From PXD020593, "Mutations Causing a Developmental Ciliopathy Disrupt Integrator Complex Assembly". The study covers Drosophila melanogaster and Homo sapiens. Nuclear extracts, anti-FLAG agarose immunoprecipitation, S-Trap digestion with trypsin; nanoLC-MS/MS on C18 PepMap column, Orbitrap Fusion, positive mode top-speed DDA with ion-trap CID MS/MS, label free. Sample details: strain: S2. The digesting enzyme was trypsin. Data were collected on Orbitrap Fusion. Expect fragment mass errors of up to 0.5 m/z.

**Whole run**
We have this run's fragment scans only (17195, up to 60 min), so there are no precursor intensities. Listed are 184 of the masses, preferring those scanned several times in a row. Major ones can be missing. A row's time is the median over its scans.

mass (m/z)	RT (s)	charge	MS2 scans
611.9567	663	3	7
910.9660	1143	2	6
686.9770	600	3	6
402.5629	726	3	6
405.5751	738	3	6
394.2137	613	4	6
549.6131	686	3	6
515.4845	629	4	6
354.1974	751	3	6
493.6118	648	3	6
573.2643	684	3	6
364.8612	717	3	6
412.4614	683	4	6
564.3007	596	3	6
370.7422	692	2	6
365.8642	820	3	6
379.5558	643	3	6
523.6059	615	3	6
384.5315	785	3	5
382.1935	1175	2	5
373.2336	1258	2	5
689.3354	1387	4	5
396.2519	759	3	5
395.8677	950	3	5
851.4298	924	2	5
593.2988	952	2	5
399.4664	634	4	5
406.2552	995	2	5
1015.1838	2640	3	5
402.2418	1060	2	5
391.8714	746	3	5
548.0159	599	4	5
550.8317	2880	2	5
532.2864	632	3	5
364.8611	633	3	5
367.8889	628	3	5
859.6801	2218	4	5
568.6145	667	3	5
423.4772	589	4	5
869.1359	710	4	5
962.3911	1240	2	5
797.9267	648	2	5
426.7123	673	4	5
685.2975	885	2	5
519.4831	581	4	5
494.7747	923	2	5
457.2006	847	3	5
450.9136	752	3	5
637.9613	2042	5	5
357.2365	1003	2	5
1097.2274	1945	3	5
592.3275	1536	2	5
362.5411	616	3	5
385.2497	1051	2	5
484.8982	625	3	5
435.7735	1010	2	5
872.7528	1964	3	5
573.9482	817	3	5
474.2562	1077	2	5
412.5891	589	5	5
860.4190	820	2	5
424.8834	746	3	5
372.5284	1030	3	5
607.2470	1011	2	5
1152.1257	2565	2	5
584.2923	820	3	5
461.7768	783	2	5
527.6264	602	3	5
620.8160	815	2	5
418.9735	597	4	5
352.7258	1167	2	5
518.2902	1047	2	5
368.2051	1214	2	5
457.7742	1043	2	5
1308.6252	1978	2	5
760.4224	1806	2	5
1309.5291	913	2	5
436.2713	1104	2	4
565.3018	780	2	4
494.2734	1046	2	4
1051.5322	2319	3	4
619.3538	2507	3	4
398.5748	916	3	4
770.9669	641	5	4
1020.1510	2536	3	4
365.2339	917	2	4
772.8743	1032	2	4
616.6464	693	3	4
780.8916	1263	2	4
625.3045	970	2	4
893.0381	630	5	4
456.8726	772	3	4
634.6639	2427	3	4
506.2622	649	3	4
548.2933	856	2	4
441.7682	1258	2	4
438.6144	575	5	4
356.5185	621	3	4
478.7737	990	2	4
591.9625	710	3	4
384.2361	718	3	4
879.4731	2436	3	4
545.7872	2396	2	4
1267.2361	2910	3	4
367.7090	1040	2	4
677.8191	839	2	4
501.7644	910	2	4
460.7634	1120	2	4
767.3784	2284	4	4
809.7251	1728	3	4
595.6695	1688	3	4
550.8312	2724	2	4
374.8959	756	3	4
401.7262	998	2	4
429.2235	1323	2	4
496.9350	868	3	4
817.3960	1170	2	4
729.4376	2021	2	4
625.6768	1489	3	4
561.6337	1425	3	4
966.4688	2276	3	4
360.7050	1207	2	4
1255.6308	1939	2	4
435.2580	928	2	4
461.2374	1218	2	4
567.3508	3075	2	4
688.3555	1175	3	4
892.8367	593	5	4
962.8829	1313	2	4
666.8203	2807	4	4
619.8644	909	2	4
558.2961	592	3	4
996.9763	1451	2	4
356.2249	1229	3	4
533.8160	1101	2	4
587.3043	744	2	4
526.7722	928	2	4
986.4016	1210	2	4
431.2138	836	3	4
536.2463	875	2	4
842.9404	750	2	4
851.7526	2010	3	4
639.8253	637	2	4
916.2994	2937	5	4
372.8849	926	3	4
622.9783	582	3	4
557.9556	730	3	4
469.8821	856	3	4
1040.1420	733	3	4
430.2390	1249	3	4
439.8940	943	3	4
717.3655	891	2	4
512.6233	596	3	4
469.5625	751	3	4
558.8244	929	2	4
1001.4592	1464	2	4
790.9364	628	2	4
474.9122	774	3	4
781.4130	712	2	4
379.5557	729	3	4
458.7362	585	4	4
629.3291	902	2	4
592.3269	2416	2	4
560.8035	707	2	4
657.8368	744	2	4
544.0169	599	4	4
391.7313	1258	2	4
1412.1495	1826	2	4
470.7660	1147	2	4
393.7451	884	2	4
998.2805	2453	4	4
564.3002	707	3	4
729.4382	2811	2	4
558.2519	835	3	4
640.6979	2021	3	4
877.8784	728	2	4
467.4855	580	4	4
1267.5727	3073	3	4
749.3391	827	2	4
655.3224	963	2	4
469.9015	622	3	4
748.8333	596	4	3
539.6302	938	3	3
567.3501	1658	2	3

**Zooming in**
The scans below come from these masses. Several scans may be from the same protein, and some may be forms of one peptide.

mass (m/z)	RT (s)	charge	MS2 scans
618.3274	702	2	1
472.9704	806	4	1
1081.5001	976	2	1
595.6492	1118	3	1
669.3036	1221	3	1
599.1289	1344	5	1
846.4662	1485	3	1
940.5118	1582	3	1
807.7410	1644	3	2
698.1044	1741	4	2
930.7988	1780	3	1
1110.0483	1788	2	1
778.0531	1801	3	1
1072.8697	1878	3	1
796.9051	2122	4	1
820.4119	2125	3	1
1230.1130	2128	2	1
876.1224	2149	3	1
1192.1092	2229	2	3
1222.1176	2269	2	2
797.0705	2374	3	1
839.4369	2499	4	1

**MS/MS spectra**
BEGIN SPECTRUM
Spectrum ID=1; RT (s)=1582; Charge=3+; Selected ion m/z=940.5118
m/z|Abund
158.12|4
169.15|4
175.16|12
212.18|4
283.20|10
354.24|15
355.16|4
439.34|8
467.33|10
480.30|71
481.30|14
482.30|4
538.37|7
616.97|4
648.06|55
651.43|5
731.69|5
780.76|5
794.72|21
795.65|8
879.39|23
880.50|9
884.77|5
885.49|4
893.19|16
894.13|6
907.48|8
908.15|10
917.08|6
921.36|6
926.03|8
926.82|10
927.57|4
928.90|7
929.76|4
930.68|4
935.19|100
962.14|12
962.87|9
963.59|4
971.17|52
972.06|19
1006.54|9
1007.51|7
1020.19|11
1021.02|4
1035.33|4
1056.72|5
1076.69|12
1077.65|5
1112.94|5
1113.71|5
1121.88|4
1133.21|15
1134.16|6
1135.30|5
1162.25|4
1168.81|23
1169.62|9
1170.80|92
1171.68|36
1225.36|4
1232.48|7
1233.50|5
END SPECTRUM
Best candidate: APNAIALLDRPVVTRPEAQVIDMSSR - 99%
Explained peaks: y1 at 175.16 | y4 at 480.30 | y9 at 1006.54 | y16(2+) at 893.19 | y17(2+) at 971.17 | y17(3+) at 648.06 | b2 at 169.15 | b3 at 283.20 | b4 at 354.24 | b5 at 467.33 | b6 at 538.37 | b7 at 651.43 | b15(2+) at 794.72 | b17(2+) at 907.48 | b20(2+) at 1056.72 | b22(2+) at 1170.80 | y1-17 at 158.12 | y17-18(2+) at 962.14 | a5 at 439.34 | b4 isotope at 355.16 | y4 isotope at 481.30 | y9 isotope at 1007.51

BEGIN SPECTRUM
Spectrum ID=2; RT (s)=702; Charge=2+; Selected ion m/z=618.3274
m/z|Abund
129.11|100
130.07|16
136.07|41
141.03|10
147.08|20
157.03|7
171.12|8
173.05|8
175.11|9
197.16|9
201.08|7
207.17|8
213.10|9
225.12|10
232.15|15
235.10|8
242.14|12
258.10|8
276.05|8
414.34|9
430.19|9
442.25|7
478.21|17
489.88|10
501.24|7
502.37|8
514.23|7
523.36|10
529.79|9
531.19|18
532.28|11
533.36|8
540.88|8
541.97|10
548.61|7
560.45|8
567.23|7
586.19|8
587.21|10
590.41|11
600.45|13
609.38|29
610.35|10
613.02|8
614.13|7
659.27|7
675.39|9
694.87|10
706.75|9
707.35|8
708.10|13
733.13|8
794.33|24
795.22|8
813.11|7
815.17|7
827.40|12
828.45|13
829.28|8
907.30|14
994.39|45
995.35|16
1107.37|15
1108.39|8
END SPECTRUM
Best candidate: KLSLSGGDTTEK - 99%
Explained peaks: y1 at 147.08 | y2 at 276.05 | y4 at 478.21 | y7 at 707.35 | y8 at 794.33 | y9 at 907.30 | y10 at 994.39 | y11 at 1107.37 | b2 at 242.14 | b4 at 442.25 | b6 at 586.19 | b9(2+) at 430.19 | y1-18 at 129.11 | y2-18 at 258.10 | b2-17 at 225.12 | a4 at 414.34 | a5 at 501.24 | parent-18(2+) at 609.38 | y8 isotope at 795.22 | y10 isotope at 995.35 | y11 isotope at 1108.39

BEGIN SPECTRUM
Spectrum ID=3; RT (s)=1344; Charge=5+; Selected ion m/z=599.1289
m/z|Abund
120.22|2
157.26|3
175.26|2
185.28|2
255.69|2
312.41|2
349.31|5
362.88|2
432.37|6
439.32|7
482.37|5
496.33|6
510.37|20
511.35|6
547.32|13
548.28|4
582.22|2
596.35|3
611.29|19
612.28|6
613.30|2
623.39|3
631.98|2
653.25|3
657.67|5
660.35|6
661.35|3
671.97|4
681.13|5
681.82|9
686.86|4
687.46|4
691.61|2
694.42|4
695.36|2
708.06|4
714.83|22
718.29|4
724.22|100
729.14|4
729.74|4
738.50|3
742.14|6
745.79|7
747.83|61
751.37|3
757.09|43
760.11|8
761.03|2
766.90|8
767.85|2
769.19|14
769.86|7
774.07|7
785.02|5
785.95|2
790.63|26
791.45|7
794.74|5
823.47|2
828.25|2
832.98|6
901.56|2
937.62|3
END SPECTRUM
Best candidate: RAPNAIALLDRPVVTRPEAQVIDM[Oxidation]SSR - 99%
Explained peaks: y3 at 349.31 | y4 at 496.33 | y5 at 611.29 | y7 at 823.47 | y20(3+) at 766.90 | b4 at 439.32 | b5 at 510.37 | b6 at 623.39 | b7 at 694.42 | b21(3+) at 757.09 | y6 or b20(3+) at 724.22 | y21(3+) or b8-17 at 790.63 | b5 isotope at 511.35 | y5 isotope at 612.28 | b7 isotope at 695.36

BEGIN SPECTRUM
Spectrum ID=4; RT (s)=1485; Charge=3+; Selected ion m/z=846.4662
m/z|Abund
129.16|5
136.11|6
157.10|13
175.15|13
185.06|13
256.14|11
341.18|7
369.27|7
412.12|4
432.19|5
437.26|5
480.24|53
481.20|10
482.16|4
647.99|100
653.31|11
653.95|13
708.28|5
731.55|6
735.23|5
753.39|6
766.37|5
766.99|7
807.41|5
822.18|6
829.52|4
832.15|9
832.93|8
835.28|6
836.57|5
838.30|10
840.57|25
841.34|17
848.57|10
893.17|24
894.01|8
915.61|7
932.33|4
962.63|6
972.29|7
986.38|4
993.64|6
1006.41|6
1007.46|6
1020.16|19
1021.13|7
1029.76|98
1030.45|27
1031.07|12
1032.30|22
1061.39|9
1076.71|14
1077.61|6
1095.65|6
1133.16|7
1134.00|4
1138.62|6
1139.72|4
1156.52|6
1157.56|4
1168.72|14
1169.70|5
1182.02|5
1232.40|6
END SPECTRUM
Compared with scan 1, the neutral mass is about 282.14 Da lighter. Shared peaks include that scan's y1, y4, y9, y16(2+) and y17(3+). Shifted by that mass, divided by the ion's charge: scan 1's b5 to 185.06 (b2 here), b6 to 256.14 (b3 here), b7 to 369.27 (b4 here), b15(2+) to 653.31 (b12(2+) here), b17(2+) to 766.37 (b14(2+) here).
Best candidate: AIALLDRPVVTRPEAQVIDMSSR - 99%
Explained peaks: y1 at 175.15 | y4 at 480.24 | y6 at 708.28 | y7 at 807.41 | y9 at 1006.41 | y16(2+) at 893.17 | y17(3+) at 647.99 | b2 at 185.06 | b3 at 256.14 | b4 at 369.27 | b7 at 753.39 | b12(2+) at 653.31 | b14(2+) at 766.37 | b17(2+) at 915.61 | b18(2+) at 972.29 | b19(2+) at 1029.76 | b21(2+) at 1138.62 | a2 or y1-18 at 157.10 | parent-18(3+) at 840.57 | y4 isotope at 481.20

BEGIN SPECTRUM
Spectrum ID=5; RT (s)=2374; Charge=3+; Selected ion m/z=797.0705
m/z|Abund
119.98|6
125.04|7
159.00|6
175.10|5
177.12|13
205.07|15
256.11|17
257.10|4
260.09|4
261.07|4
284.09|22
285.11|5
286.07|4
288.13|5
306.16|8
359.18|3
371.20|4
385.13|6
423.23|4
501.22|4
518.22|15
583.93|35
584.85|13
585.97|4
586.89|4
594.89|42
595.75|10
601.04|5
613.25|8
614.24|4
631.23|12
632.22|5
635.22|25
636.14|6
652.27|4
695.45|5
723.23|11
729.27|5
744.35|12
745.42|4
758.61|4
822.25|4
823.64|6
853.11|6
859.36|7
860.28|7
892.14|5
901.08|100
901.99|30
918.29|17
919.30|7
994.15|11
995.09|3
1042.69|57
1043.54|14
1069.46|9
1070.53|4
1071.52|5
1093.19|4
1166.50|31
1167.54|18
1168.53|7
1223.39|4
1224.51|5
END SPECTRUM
Best candidate: GFTPWPGMIVDPPLDLLSQQR and a sodium ion in place of a proton (+21.982 Da), position not fixed by the fragments - 90%
Explained peaks: y1 at 175.10 | y4 at 518.22 | y5 at 631.23 | y6 at 744.35 | y7 at 859.36 | y9 at 1069.46 | y10(2+) at 583.93 | y16(2+) at 901.08 | y17(2+) at 994.15 | y18(2+) at 1042.69 | y19(2+) at 1093.19 | b2 at 205.07 | b3 at 306.16 | b11 at 1223.39 | y4-17 at 501.22 | y5-18 at 613.25 | b3-18 at 288.13 | b4-18 at 385.13 | a2 at 177.12 | y20(2+) or y10 at 1166.50 | imm F at 119.98 | imm W at 159.00 | y5 isotope at 632.22 | y6 isotope at 745.42 | y9 isotope at 1070.53

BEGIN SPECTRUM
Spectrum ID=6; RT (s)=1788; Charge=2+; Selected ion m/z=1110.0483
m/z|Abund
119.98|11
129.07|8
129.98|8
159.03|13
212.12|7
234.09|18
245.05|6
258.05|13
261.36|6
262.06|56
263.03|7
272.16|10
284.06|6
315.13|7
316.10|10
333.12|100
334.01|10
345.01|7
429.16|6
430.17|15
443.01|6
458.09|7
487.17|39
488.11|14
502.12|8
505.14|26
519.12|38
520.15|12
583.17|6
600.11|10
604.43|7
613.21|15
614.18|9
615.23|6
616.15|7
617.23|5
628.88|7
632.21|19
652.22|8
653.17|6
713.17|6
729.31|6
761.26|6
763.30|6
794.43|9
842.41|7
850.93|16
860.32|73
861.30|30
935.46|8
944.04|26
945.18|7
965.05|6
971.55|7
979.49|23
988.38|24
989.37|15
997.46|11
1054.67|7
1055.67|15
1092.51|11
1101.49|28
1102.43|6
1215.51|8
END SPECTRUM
Best candidate: NFAWIEENNIKPFEGPWK - 99%
Explained peaks: y2 at 333.12 | y3 at 430.17 | y4 at 487.17 | y5 at 616.15 | y6 at 763.30 | y7 at 860.32 | y8 at 988.38 | y9 at 1101.49 | y10 at 1215.51 | y13(2+) at 794.43 | y14(2+) at 850.93 | y16(2+) at 979.49 | b2 at 262.06 | b4 at 519.12 | b5 at 632.21 | b6 at 761.26 | y1-18 at 129.07 | b2-17 at 245.05 | b4-17 at 502.12 | a2 at 234.09 | y2-17 or b3-17 at 316.10 | y15(2+) or b16(2+) at 944.04 | imm F at 119.98 | imm W at 159.03 | y4 isotope at 488.11 | b4 isotope at 520.15 | y7 isotope at 861.30 | y8 isotope at 989.37 | y9 isotope at 1102.43

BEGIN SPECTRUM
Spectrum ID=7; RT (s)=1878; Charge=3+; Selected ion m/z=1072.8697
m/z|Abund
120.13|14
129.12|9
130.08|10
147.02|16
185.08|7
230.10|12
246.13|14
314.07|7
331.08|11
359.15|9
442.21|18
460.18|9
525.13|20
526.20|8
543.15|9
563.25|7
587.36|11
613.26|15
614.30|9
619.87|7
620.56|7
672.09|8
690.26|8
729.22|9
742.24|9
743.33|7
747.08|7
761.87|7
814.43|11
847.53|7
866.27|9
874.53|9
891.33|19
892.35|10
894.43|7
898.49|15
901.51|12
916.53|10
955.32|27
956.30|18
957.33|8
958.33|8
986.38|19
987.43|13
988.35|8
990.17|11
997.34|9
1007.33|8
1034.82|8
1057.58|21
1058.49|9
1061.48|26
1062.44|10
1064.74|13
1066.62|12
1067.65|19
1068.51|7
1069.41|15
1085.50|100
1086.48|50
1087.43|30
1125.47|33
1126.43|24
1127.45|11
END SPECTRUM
Best candidate: SNTLADRDIVPSEQTFGFLGLGM[Oxidation]M[Oxidation]GSTIVK - 90%
Explained peaks: y1 at 147.02 | y2 at 246.13 | y3 at 359.15 | y4 at 460.18 | y8 at 898.49 | y9 at 955.32 | y11 at 1125.47 | y11(2+) at 563.25 | y12(2+) at 619.87 | b9 at 986.38 | b10 at 1085.50 | b10(2+) at 543.15 | b15(2+) at 814.43 | b17(2+) at 916.53 | b18(2+) at 990.17 | y4-18 at 442.21 | b2-17 at 185.08 | a9 at 958.33 | y20-18(2+) or a10 at 1057.58 | imm F at 120.13 | y9 isotope at 956.30 | b9 isotope at 987.43 | b10 isotope at 1086.48 | y11 isotope at 1126.43

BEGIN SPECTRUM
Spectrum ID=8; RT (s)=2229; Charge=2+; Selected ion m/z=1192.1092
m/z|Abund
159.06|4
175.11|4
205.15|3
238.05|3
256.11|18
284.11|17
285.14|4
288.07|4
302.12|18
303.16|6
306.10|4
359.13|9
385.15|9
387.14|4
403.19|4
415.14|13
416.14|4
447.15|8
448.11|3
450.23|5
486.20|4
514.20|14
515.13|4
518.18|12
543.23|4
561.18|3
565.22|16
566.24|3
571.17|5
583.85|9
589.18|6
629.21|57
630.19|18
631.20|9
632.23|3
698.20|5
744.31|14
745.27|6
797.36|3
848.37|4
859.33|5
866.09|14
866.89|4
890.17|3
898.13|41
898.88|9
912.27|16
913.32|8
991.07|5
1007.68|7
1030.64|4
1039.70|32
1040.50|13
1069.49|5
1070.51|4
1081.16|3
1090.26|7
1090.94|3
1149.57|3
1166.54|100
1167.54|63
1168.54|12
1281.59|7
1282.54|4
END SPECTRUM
Against scan 5, this peptide measures about 5.99 Da lighter. Shared peaks include that scan's b2, b3, y1, y4, y6, y7, y9 and y10(2+). Shifted by that mass, divided by the ion's charge: that scan's y16(2+) to 898.13, y17(2+) to 991.07, y18(2+) to 1039.70.
Best candidate: GFTPWPGM[Oxidation]IVDPPLDLLSQQR - 99%
Explained peaks: y1 at 175.11 | y4 at 518.18 | y6 at 744.31 | y7 at 859.33 | y9 at 1069.49 | y10 at 1166.54 | y10(2+) at 583.85 | y11 at 1281.59 | y16(2+) at 898.13 | y17(2+) at 991.07 | y18(2+) at 1039.70 | b2 at 205.15 | b3 at 306.10 | b4 at 403.19 | b5 at 589.18 | b8 at 890.17 | y10-17 at 1149.57 | b3-18 at 288.07 | b4-18 at 385.15 | b5-18 at 571.17 | a5 at 561.18 | imm W at 159.06 | y6 isotope at 745.27 | y9 isotope at 1070.51 | y10 isotope at 1167.54 | y11 isotope at 1282.54

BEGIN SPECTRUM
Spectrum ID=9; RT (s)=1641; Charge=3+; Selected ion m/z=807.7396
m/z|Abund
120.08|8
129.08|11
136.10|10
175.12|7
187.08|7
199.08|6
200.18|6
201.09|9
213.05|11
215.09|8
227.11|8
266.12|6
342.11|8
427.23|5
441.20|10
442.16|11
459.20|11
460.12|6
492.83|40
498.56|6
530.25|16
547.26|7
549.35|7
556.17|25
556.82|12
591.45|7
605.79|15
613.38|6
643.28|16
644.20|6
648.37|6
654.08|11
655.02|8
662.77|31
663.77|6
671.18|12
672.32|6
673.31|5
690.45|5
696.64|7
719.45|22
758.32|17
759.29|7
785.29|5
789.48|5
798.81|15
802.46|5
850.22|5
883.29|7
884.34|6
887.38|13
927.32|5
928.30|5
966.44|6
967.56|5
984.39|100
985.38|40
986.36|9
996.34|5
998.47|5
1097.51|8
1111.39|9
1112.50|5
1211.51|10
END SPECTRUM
Best candidate: HKFEEPDLDVNLPEDIAGNLR - 99%
Explained peaks: y1 at 175.12 | y4 at 459.20 | y5 at 530.25 | y6 at 643.28 | y7 at 758.32 | y8 at 887.38 | y9 at 984.39 | y9(2+) at 492.83 | y10 at 1097.51 | y10(2+) at 549.35 | y11 at 1211.51 | b2 at 266.12 | b5 at 671.18 | b7 at 883.29 | b8 at 996.34 | b9 at 1111.39 | b9(2+) at 556.17 | b10(2+) at 605.79 | b11(2+) at 662.77 | b12(2+) at 719.45 | y4-18 at 441.20 | y9-18 at 966.44 | imm F at 120.08 | y6 isotope at 644.20 | b5 isotope at 672.32 | y7 isotope at 759.29 | y9 isotope at 985.38 | b9 isotope at 1112.50

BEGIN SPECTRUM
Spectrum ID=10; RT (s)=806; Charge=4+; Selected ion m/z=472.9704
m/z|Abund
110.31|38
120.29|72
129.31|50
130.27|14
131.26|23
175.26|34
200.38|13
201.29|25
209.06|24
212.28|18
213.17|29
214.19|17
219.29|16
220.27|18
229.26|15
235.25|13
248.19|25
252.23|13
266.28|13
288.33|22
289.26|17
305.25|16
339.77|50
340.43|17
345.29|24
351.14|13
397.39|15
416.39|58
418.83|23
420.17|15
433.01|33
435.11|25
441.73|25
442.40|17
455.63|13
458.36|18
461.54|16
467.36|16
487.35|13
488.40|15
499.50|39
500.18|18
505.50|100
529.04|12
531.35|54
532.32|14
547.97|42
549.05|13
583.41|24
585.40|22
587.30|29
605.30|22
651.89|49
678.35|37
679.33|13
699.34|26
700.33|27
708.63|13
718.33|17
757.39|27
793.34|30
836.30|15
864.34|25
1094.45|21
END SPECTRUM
Best candidate: SC[Carbamidomethyl]GAPNHATEADFDKIR - 99%
Explained peaks: y1 at 175.26 | y2 at 288.33 | y3 at 416.39 | y4 at 531.35 | y4(2+) at 266.28 | y5 at 678.35 | y5(2+) at 339.77 | y6(2+) at 397.39 | y7 at 864.34 | y7(2+) at 433.01 | y9 at 1094.45 | y9(2+) at 547.97 | y10(2+) at 583.41 | y11(2+) at 651.89 | y11(3+) at 435.11 | y13(2+) at 757.39 | y13(3+) at 505.50 | b2 at 248.19 | b3 at 305.25 | b6 at 587.30 | y6 or y14(2+) at 793.34 | imm H at 110.31 | imm F at 120.29 | y4 isotope at 532.32 | y5 isotope at 679.33

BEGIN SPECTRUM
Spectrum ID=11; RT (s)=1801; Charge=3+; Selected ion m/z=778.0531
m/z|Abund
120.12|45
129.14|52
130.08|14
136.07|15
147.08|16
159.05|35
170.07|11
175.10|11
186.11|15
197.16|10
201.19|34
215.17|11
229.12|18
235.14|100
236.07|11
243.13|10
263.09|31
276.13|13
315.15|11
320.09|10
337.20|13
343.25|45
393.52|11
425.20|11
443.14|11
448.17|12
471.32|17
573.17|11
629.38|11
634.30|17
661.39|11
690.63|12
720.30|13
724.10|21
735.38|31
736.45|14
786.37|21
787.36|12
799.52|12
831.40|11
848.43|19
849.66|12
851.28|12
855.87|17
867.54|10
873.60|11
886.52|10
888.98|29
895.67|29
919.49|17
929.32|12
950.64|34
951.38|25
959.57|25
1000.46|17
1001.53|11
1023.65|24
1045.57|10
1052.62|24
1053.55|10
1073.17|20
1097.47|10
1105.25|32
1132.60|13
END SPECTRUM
Best candidate: DIWQEVDFRDEIPGLKDEK - 99%
Explained peaks: y1 at 147.08 | y2 at 276.13 | y7 at 786.37 | y12(2+) at 724.10 | y14(2+) at 831.40 | y15(2+) at 895.67 | y16(2+) at 959.57 | y17(2+) at 1052.62 | b2 at 229.12 | b14(2+) at 851.28 | y1-18 at 129.14 | y16-18(2+) at 950.64 | a2 at 201.19 | b7 or y15-18(2+) at 886.52 | imm F at 120.12 | imm W at 159.05 | y7 isotope at 787.36

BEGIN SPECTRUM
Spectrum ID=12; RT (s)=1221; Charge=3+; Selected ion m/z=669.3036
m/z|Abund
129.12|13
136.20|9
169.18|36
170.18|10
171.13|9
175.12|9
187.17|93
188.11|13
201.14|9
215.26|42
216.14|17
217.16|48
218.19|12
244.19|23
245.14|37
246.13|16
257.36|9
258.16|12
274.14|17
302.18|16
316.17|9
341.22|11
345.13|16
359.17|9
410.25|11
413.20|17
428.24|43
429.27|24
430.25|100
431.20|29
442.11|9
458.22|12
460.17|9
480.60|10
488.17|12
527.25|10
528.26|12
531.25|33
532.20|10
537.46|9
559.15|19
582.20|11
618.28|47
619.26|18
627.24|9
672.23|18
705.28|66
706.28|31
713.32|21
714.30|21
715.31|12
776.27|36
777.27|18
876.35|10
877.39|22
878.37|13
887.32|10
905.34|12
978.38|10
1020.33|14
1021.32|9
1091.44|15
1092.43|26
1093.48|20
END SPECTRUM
Best candidate: DVSGEALQDADEASSTPTGR - 99%
Explained peaks: y1 at 175.12 | y4 at 430.25 | y5 at 531.25 | y6 at 618.28 | y7 at 705.28 | y8 at 776.27 | y9 at 905.34 | y10 at 1020.33 | y11 at 1091.44 | b3 at 302.18 | b4 at 359.17 | b5 at 488.17 | b6 at 559.15 | b7 at 672.23 | y4-17 at 413.20 | a2 at 187.17 | a3 at 274.14 | a5 at 460.17 | y4 isotope at 431.20 | y5 isotope at 532.20 | y6 isotope at 619.26 | y7 isotope at 706.28 | y8 isotope at 777.27 | y10 isotope at 1021.32

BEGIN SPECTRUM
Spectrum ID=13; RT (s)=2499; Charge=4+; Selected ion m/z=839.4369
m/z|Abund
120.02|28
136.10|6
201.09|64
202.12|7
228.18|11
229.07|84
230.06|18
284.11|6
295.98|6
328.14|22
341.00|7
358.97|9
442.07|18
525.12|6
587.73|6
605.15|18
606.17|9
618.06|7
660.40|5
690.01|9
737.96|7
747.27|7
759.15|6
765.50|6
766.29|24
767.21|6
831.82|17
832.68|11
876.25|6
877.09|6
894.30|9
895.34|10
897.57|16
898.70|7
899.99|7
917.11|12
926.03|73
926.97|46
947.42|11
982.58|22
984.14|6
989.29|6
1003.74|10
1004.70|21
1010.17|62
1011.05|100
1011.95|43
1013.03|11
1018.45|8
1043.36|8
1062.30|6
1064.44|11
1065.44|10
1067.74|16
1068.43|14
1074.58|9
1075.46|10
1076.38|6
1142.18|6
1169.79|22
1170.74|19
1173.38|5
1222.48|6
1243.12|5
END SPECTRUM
Best candidate: DIVPSEQTFGFLGLGMMGSTIVKDLIYTGHK - 99%
Explained peaks: y2 at 284.11 | y3 at 341.00 | y4 at 442.07 | y5 at 605.15 | y13(2+) at 737.96 | y15(2+) at 831.82 | y16(2+) at 897.57 | y17(2+) at 926.03 | y18(2+) at 982.58 | y19(2+) at 1011.05 | y20(2+) at 1067.74 | y22(2+) at 1169.79 | y23(2+) at 1243.12 | y28(3+) at 1010.17 | b2 at 229.07 | b3 at 328.14 | y17-18(2+) at 917.11 | a2 at 201.09 | y9 or b10 at 1074.58 | imm F at 120.02 | imm Y at 136.10 | y5 isotope at 606.17

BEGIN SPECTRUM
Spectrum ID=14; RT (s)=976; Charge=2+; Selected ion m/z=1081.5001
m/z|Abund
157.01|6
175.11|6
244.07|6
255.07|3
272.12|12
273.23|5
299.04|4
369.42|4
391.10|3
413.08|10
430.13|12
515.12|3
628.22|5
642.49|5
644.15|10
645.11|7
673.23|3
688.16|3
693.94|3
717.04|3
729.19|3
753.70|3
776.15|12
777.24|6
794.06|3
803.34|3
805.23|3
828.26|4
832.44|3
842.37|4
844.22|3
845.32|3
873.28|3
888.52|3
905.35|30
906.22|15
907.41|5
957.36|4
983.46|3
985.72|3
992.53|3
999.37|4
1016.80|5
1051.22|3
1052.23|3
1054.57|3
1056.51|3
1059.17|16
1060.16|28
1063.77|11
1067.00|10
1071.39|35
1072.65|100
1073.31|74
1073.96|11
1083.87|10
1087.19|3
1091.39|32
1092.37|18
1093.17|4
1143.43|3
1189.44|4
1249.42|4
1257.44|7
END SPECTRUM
Against scan 12, this peptide measures about 156.10 Da heavier. Recurring here: that scan's y1, y4, y8, y9 and y11. Moved by the same mass: scan 12's b4 to 515.12 (b5 here), b5 to 644.15 (b6 here), b7 to 828.26 (b8 here).
Best candidate: RDVSGEALQDADEASSTPTGR - 99%
Explained peaks: y1 at 175.11 | y4 at 430.13 | y8 at 776.15 | y9 at 905.35 | y11 at 1091.39 | b2 at 272.12 | b5 at 515.12 | b6 at 644.15 | b8 at 828.26 | b10 at 1071.39 | b12 at 1257.44 | y1-18 at 157.01 | y4-17 at 413.08 | y7-17 at 688.16 | y12-17 at 1189.44 | b2-17 at 255.07 | a2 at 244.07 | parent-18(2+) at 1072.65 | parent-17(2+) at 1073.31 | y8 isotope at 777.24 | y9 isotope at 906.22 | y11 isotope at 1092.37

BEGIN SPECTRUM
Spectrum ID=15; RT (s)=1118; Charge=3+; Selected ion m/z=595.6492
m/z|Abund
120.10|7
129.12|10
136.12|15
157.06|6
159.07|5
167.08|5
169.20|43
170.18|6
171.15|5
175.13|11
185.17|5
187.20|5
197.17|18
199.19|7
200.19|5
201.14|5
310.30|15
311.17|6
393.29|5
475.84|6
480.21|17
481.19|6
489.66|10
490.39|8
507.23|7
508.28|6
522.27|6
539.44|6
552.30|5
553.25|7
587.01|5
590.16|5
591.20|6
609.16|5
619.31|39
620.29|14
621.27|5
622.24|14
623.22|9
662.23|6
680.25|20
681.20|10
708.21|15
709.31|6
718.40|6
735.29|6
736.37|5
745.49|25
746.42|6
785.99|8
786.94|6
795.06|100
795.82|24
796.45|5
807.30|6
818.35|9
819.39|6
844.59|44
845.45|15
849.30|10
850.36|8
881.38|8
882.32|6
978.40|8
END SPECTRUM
Compared with scan 4, the neutral mass is about 752.45 Da lighter. The peaks in common include that scan's y1, y4, y6 and y7. Moved by the same mass, divided by the ion's charge: that scan's b17(2+) to 539.44 (b10(2+) here).
Best candidate: PVVTRPEAQVIDMSSR - 99%
Explained peaks: y1 at 175.13 | y4 at 480.21 | y6 at 708.21 | y7 at 807.30 | y13(2+) at 745.49 | y14(2+) at 795.06 | y15(2+) at 844.59 | b2 at 197.17 | b5 at 553.25 | b9 at 978.40 | b9(2+) at 489.66 | b10(2+) at 539.44 | y1-18 at 157.06 | y14-18(2+) at 785.99 | a2 at 169.20 | y4 isotope at 481.19 | y6 isotope at 709.31

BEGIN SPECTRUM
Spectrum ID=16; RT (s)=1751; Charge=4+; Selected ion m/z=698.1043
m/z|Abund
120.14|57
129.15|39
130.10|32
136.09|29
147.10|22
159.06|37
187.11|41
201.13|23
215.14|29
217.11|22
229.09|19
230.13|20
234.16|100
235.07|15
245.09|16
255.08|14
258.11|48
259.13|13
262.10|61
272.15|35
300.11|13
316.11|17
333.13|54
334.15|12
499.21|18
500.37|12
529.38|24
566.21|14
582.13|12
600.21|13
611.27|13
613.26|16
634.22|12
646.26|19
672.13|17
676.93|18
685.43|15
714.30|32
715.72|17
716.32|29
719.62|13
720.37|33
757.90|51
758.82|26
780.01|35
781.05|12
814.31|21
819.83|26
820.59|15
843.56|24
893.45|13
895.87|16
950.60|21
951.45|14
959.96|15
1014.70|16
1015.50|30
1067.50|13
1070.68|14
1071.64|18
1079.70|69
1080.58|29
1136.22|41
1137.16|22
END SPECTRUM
Against scan 6, the neutral mass is about 570.31 Da heavier. The peaks in common include that scan's b2. Shifted by that mass, divided by the ion's charge: that scan's y13(2+) to 1079.70 (y18(2+) here), y14(2+) to 1136.22 (y19(2+) here).
Best candidate: NFAWIEENNIKPFEGPWKEELAK - 99%
Explained peaks: y1 at 147.10 | y9(2+) at 529.38 | y12(2+) at 716.32 | y13(2+) at 780.01 | y15(2+) at 893.45 | y16(2+) at 950.60 | y16(3+) at 634.22 | y17(2+) at 1015.50 | y18(2+) at 1079.70 | y19(2+) at 1136.22 | y19(3+) at 757.90 | y21(3+) at 843.56 | b2 at 262.10 | b3 at 333.13 | b15(2+) at 895.87 | y1-18 at 129.15 | y2-17 at 201.13 | b2-17 at 245.09 | b3-17 at 316.11 | a2 at 234.16 | imm F at 120.14 | imm W at 159.06

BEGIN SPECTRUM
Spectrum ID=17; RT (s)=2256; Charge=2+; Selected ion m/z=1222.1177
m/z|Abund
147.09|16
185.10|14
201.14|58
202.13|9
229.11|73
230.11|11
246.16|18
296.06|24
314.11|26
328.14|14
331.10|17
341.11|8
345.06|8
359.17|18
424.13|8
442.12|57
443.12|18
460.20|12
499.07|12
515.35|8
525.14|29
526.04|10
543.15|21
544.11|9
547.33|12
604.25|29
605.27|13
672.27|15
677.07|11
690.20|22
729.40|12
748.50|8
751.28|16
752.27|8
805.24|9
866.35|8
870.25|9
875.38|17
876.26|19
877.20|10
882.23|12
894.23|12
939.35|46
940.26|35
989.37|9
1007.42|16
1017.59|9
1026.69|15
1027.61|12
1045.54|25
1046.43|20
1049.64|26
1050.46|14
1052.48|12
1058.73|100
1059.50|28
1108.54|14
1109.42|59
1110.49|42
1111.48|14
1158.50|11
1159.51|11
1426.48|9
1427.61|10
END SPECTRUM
Compared with scan 7, the neutral mass is about 773.37 Da lighter. Shared peaks include scan 7's y1, y2, y3 and y4.
Best candidate: DIVPSEQTFGFLGLGMM[Oxidation]GSTIVK - 80%; else DIVPSEQTFGFLGLGM[Oxidation]MGSTIVK - 15%
Explained peaks (top candidate): y1 at 147.09 | y2 at 246.16 | y3 at 359.17 | y4 at 460.20 | y5 at 547.33 | y6 at 604.25 | y8 at 882.23 | y9 at 939.35 | y10 at 1052.48 | y11 at 1109.42 | y14 at 1426.48 | y20(2+) at 1058.73 | b2 at 229.11 | b3 at 328.14 | b8 at 870.25 | b9 at 1017.59 | y3-18 at 341.11 | a2 at 201.14 | a9 at 989.37 | y7 or b7-18 at 751.28 | y6 isotope at 605.27 | y9 isotope at 940.26 | y11 isotope at 1110.49

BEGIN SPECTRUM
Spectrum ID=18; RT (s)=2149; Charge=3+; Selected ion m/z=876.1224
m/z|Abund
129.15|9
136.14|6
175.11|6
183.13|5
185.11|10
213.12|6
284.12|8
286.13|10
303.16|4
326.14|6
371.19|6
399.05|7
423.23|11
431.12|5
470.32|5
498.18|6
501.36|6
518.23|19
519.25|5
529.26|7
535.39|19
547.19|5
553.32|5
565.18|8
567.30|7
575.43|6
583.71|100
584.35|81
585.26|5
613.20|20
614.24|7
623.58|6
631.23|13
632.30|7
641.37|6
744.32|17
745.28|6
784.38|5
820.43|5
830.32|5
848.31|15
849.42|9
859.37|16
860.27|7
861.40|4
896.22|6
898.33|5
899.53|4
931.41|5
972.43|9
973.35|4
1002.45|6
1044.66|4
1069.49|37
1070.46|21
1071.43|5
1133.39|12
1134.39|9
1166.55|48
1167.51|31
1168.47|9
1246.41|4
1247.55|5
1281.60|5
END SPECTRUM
Relative to scan 5, this peptide measures about 237.16 Da heavier. Shared peaks include that scan's y1, y4, y5, y6, y7, y9 and y10(2+).
Best candidate: MKGFTPWPGMIVDPPLDLLSQQR - 99%
Explained peaks: y1 at 175.11 | y2 at 303.16 | y3 at 431.12 | y4 at 518.23 | y5 at 631.23 | y6 at 744.32 | y7 at 859.37 | y8 at 972.43 | y9 at 1069.49 | y9(2+) at 535.39 | y10 at 1166.55 | y10(2+) at 583.71 | y11 at 1281.60 | y11(2+) at 641.37 | b5 at 565.18 | b7 at 848.31 | b9 at 1002.45 | b10 at 1133.39 | b10(2+) at 567.30 | b11 at 1246.41 | y2-17 at 286.13 | y5-18 at 613.20 | b5-18 at 547.19 | b7-18 at 830.32 | y4 isotope at 519.25 | y6 isotope at 745.28 | b7 isotope at 849.42 | y7 isotope at 860.27 | y8 isotope at 973.35 | y9 isotope at 1070.46 | b10 isotope at 1134.39 | y10 isotope at 1167.51

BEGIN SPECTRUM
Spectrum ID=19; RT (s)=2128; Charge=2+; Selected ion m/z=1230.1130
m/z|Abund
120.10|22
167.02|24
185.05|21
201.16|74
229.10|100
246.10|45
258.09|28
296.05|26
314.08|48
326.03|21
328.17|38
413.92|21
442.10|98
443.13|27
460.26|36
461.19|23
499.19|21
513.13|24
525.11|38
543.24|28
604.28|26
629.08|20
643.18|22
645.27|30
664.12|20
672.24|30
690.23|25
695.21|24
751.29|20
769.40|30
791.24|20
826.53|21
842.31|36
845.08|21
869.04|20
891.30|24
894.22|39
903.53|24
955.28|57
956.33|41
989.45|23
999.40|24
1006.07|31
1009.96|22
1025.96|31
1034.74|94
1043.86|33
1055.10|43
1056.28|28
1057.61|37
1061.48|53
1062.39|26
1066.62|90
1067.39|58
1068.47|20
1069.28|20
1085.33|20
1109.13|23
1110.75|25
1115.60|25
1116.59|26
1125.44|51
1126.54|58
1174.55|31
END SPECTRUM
Relative to scan 7, this peptide measures about 757.38 Da lighter. The peaks in common include scan 7's y2, y4, y9 and y11. Shifted by that mass: scan 7's b9 to 229.10 (b2 here), b10 to 328.17 (b3 here).
Best candidate: DIVPSEQTFGFLGLGM[Oxidation]M[Oxidation]GSTIVK - 90%
Explained peaks: y2 at 246.10 | y4 at 460.26 | y6 at 604.28 | y9 at 955.28 | y10 at 1068.47 | y11 at 1125.44 | y20(2+) at 1066.62 | b2 at 229.10 | b3 at 328.17 | b7 at 769.40 | b9-18 at 999.40 | a2 at 201.16 | a9 at 989.45 | b7-18 or y7 at 751.29 | imm F at 120.10 | y9 isotope at 956.33

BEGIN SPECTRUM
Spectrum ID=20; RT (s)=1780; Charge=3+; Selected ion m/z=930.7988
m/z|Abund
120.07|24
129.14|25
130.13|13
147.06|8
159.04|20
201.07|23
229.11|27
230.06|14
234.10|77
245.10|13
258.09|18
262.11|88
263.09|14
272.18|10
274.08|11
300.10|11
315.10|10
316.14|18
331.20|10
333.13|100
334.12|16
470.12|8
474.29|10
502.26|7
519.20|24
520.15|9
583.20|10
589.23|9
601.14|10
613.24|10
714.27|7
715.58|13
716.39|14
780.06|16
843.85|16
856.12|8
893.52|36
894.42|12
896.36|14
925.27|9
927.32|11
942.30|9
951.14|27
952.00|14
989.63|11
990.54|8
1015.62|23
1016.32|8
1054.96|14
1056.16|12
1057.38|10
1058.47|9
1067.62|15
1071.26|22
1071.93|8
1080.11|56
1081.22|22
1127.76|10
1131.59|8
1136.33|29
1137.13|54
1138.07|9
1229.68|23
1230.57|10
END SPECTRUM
Compared with scan 16, the neutral mass is about 0.99 Da heavier. Recurring here: scan 16's b3, b15(2+), y1, y13(2+), y15(2+), y17(2+), y18(2+) and y21(3+).
Best candidate: NFAWIEEN[Deamidated]NIKPFEGPWKEELAK - 95%
Explained peaks: y1 at 147.06 | y3 at 331.20 | y5 at 589.23 | y13(2+) at 780.06 | y15(2+) at 893.52 | y16(2+) at 951.14 | y17(2+) at 1015.62 | y18(2+) at 1080.11 | y20(2+) at 1229.68 | y21(3+) at 843.85 | b2 at 262.11 | b3 at 333.13 | b4 at 519.20 | b15(2+) at 896.36 | y1-18 at 129.14 | y2-17 at 201.07 | b2-17 at 245.10 | b3-18 at 315.10 | b3-17 at 316.14 | b4-17 at 502.26 | a2 at 234.10 | imm F at 120.07 | imm W at 159.04 | b4 isotope at 520.15

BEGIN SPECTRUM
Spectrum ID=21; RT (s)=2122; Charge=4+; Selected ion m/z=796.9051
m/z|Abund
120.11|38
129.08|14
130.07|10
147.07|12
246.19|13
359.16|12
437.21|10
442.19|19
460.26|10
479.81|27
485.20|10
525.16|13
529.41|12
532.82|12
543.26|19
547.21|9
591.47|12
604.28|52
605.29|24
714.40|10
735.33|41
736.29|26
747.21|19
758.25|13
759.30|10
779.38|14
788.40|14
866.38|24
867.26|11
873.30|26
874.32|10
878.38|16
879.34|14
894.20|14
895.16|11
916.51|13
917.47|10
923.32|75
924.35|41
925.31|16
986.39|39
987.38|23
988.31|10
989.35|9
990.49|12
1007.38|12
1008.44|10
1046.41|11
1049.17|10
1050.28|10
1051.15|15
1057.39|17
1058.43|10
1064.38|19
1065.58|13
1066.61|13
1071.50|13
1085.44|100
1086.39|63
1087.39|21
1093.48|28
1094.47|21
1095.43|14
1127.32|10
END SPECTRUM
Against scan 7, the neutral mass is about 32.00 Da lighter. The peaks in common include scan 7's b9, b10, b10(2+), b17(2+), y1, y2, y3 and y4. Moved by the same mass: scan 7's y8 to 866.38, y9 to 923.32, y11 to 1093.48.
Best candidate: SNTLADRDIVPSEQTFGFLGLGMMGSTIVK - 99%
Explained peaks: y1 at 147.07 | y2 at 246.19 | y3 at 359.16 | y4 at 460.26 | y5 at 547.21 | y6 at 604.28 | y7 at 735.33 | y8 at 866.38 | y9 at 923.32 | y11 at 1093.48 | y15(2+) at 779.38 | b7 at 758.25 | b8 at 873.30 | b8(2+) at 437.21 | b9 at 986.39 | b10 at 1085.44 | b10(2+) at 543.26 | b17(2+) at 916.51 | b19(2+) at 1046.41 | y4-18 at 442.19 | y17(2+) or y25-18(3+) at 894.20 | imm F at 120.11 | y6 isotope at 605.29 | y8 isotope at 867.26 | b8 isotope at 874.32 | y9 isotope at 924.35 | b9 isotope at 987.38 | b10 isotope at 1086.39 | y11 isotope at 1094.47

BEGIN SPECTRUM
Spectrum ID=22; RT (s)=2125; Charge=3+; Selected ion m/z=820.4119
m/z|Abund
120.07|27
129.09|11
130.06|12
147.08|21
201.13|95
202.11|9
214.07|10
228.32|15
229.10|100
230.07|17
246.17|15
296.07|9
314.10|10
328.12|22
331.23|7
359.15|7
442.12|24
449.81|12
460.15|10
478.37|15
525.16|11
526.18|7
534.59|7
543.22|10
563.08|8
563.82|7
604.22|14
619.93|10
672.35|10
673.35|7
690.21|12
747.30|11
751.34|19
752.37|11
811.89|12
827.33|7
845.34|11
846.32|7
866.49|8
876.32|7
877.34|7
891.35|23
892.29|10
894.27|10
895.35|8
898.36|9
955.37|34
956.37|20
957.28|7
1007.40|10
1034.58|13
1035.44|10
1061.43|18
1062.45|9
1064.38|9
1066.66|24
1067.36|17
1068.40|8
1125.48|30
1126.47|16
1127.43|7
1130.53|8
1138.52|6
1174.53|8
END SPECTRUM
Same neutral mass as scan 19, at another charge and at about the same time. Shared peaks include that scan's b2, b3, y2, y4, y6, y9, y11 and y20(2+).
Best candidate: DIVPSEQTFGFLGLGM[Oxidation]M[Oxidation]GSTIVK - 99%
Explained peaks: y1 at 147.08 | y2 at 246.17 | y3 at 359.15 | y4 at 460.15 | y6 at 604.22 | y7 at 751.34 | y8 at 898.36 | y8(2+) at 449.81 | y9 at 955.37 | y9(2+) at 478.37 | y10(2+) at 534.59 | y11 at 1125.48 | y11(2+) at 563.08 | y12(2+) at 619.93 | y20(2+) at 1066.66 | b2 at 229.10 | b3 at 328.12 | y1-18 at 129.09 | y1-17 at 130.06 | a2 at 201.13 | imm F at 120.07 | y7 isotope at 752.37 | y9 isotope at 956.37 | y11 isotope at 1126.47

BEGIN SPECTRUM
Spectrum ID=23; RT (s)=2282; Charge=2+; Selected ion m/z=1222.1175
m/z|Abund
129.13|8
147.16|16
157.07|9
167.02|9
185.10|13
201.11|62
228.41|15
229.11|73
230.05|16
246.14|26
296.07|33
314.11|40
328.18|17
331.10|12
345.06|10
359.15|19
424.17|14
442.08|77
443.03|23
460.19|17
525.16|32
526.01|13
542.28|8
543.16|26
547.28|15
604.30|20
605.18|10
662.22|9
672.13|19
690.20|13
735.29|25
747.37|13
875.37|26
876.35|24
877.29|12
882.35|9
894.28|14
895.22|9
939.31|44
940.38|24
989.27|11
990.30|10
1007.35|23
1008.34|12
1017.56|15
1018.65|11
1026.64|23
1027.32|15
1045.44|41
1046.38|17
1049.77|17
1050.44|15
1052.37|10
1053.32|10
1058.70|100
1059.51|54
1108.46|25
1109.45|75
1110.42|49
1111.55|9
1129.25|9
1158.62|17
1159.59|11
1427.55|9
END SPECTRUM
Compared with scan 19, the neutral mass is about 15.99 Da lighter. Shared peaks include that scan's b2, b3, y2, y4 and y6. Moved by the same mass, divided by the ion's charge: that scan's y9 to 939.31, y10 to 1052.37, y11 to 1109.45, y20(2+) to 1058.70.
Best candidate: DIVPSEQTFGFLGLGM[Oxidation]MGSTIVK - 90%; else DIVPSEQTFGFLGLGMM[Oxidation]GSTIVK - 10%
Explained peaks (top candidate): y1 at 147.16 | y2 at 246.14 | y3 at 359.15 | y4 at 460.19 | y5 at 547.28 | y6 at 604.30 | y7 at 735.29 | y8 at 882.35 | y9 at 939.31 | y10 at 1052.37 | y11 at 1109.45 | y20(2+) at 1058.70 | b2 at 229.11 | b3 at 328.18 | a2 at 201.11 | y6 isotope at 605.18 | y9 isotope at 940.38 | y11 isotope at 1110.42

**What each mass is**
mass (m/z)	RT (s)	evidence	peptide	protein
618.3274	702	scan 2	KLSLSGGDTTEK	Ndf
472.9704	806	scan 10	SC[Carbamidomethyl]GAPNHATEADFDKIR	Ndf
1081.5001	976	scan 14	RDVSGEALQDADEASSTPTGR	Ndf
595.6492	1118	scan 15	PVVTRPEAQVIDMSSR	Ndf
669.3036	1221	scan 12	DVSGEALQDADEASSTPTGR	Ndf
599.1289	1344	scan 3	RAPNAIALLDRPVVTRPEAQVIDM[Oxidation]SSR	Ndf
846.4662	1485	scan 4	AIALLDRPVVTRPEAQVIDMSSR	Ndf
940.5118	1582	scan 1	APNAIALLDRPVVTRPEAQVIDMSSR	Ndf
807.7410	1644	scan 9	HKFEEPDLDVNLPEDIAGNLR	CG1785
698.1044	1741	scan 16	NFAWIEENNIKPFEGPWKEELAK	Ndf
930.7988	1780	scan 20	NFAWIEEN[Deamidated]NIKPFEGPWKEELAK	Ndf
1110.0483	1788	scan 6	NFAWIEENNIKPFEGPWK	Ndf
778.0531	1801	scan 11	DIWQEVDFRDEIPGLKDEK	CG1785
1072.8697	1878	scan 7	SNTLADRDIVPSEQTFGFLGLGM[Oxidation]M[Oxidation]GSTIVK	Ndf
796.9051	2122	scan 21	SNTLADRDIVPSEQTFGFLGLGMMGSTIVK	Ndf
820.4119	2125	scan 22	DIVPSEQTFGFLGLGM[Oxidation]M[Oxidation]GSTIVK	Ndf
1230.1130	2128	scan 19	DIVPSEQTFGFLGLGM[Oxidation]M[Oxidation]GSTIVK	Ndf
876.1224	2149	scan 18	MKGFTPWPGMIVDPPLDLLSQQR	Ndf
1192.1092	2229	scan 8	GFTPWPGM[Oxidation]IVDPPLDLLSQQR	Ndf
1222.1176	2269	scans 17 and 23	DIVPSEQTFGFLGLGM[Oxidation]MGSTIVK (site uncertain)	Ndf
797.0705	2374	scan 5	GFTPWPGMIVDPPLDLLSQQR with a sodium ion in place of a proton (+21.982 Da) (unlocalised)	Ndf
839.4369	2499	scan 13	DIVPSEQTFGFLGLGMMGSTIVKDLIYTGHK	Ndf

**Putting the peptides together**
- Scans 1, 2, 3, 4, 5, 6, 7, 8, 10, 12, 13, 14, 15, 16, 17, 18, 19, 20, 21, 22 and 23: 15 peptides of Cytokine-like nuclear factor N-PAC (Ndf, Q8T079). These scans cover residues 6-17, 30-52, 66-88, 119-135, 240-260 and 276-340 of its 602 residues.
- Scans 9 and 11: 2 peptides of Ribosome biogenesis protein NOP53 (CG1785, Q9W3C2). These scans cover residues 156-174 and 386-406 of its 478 residues.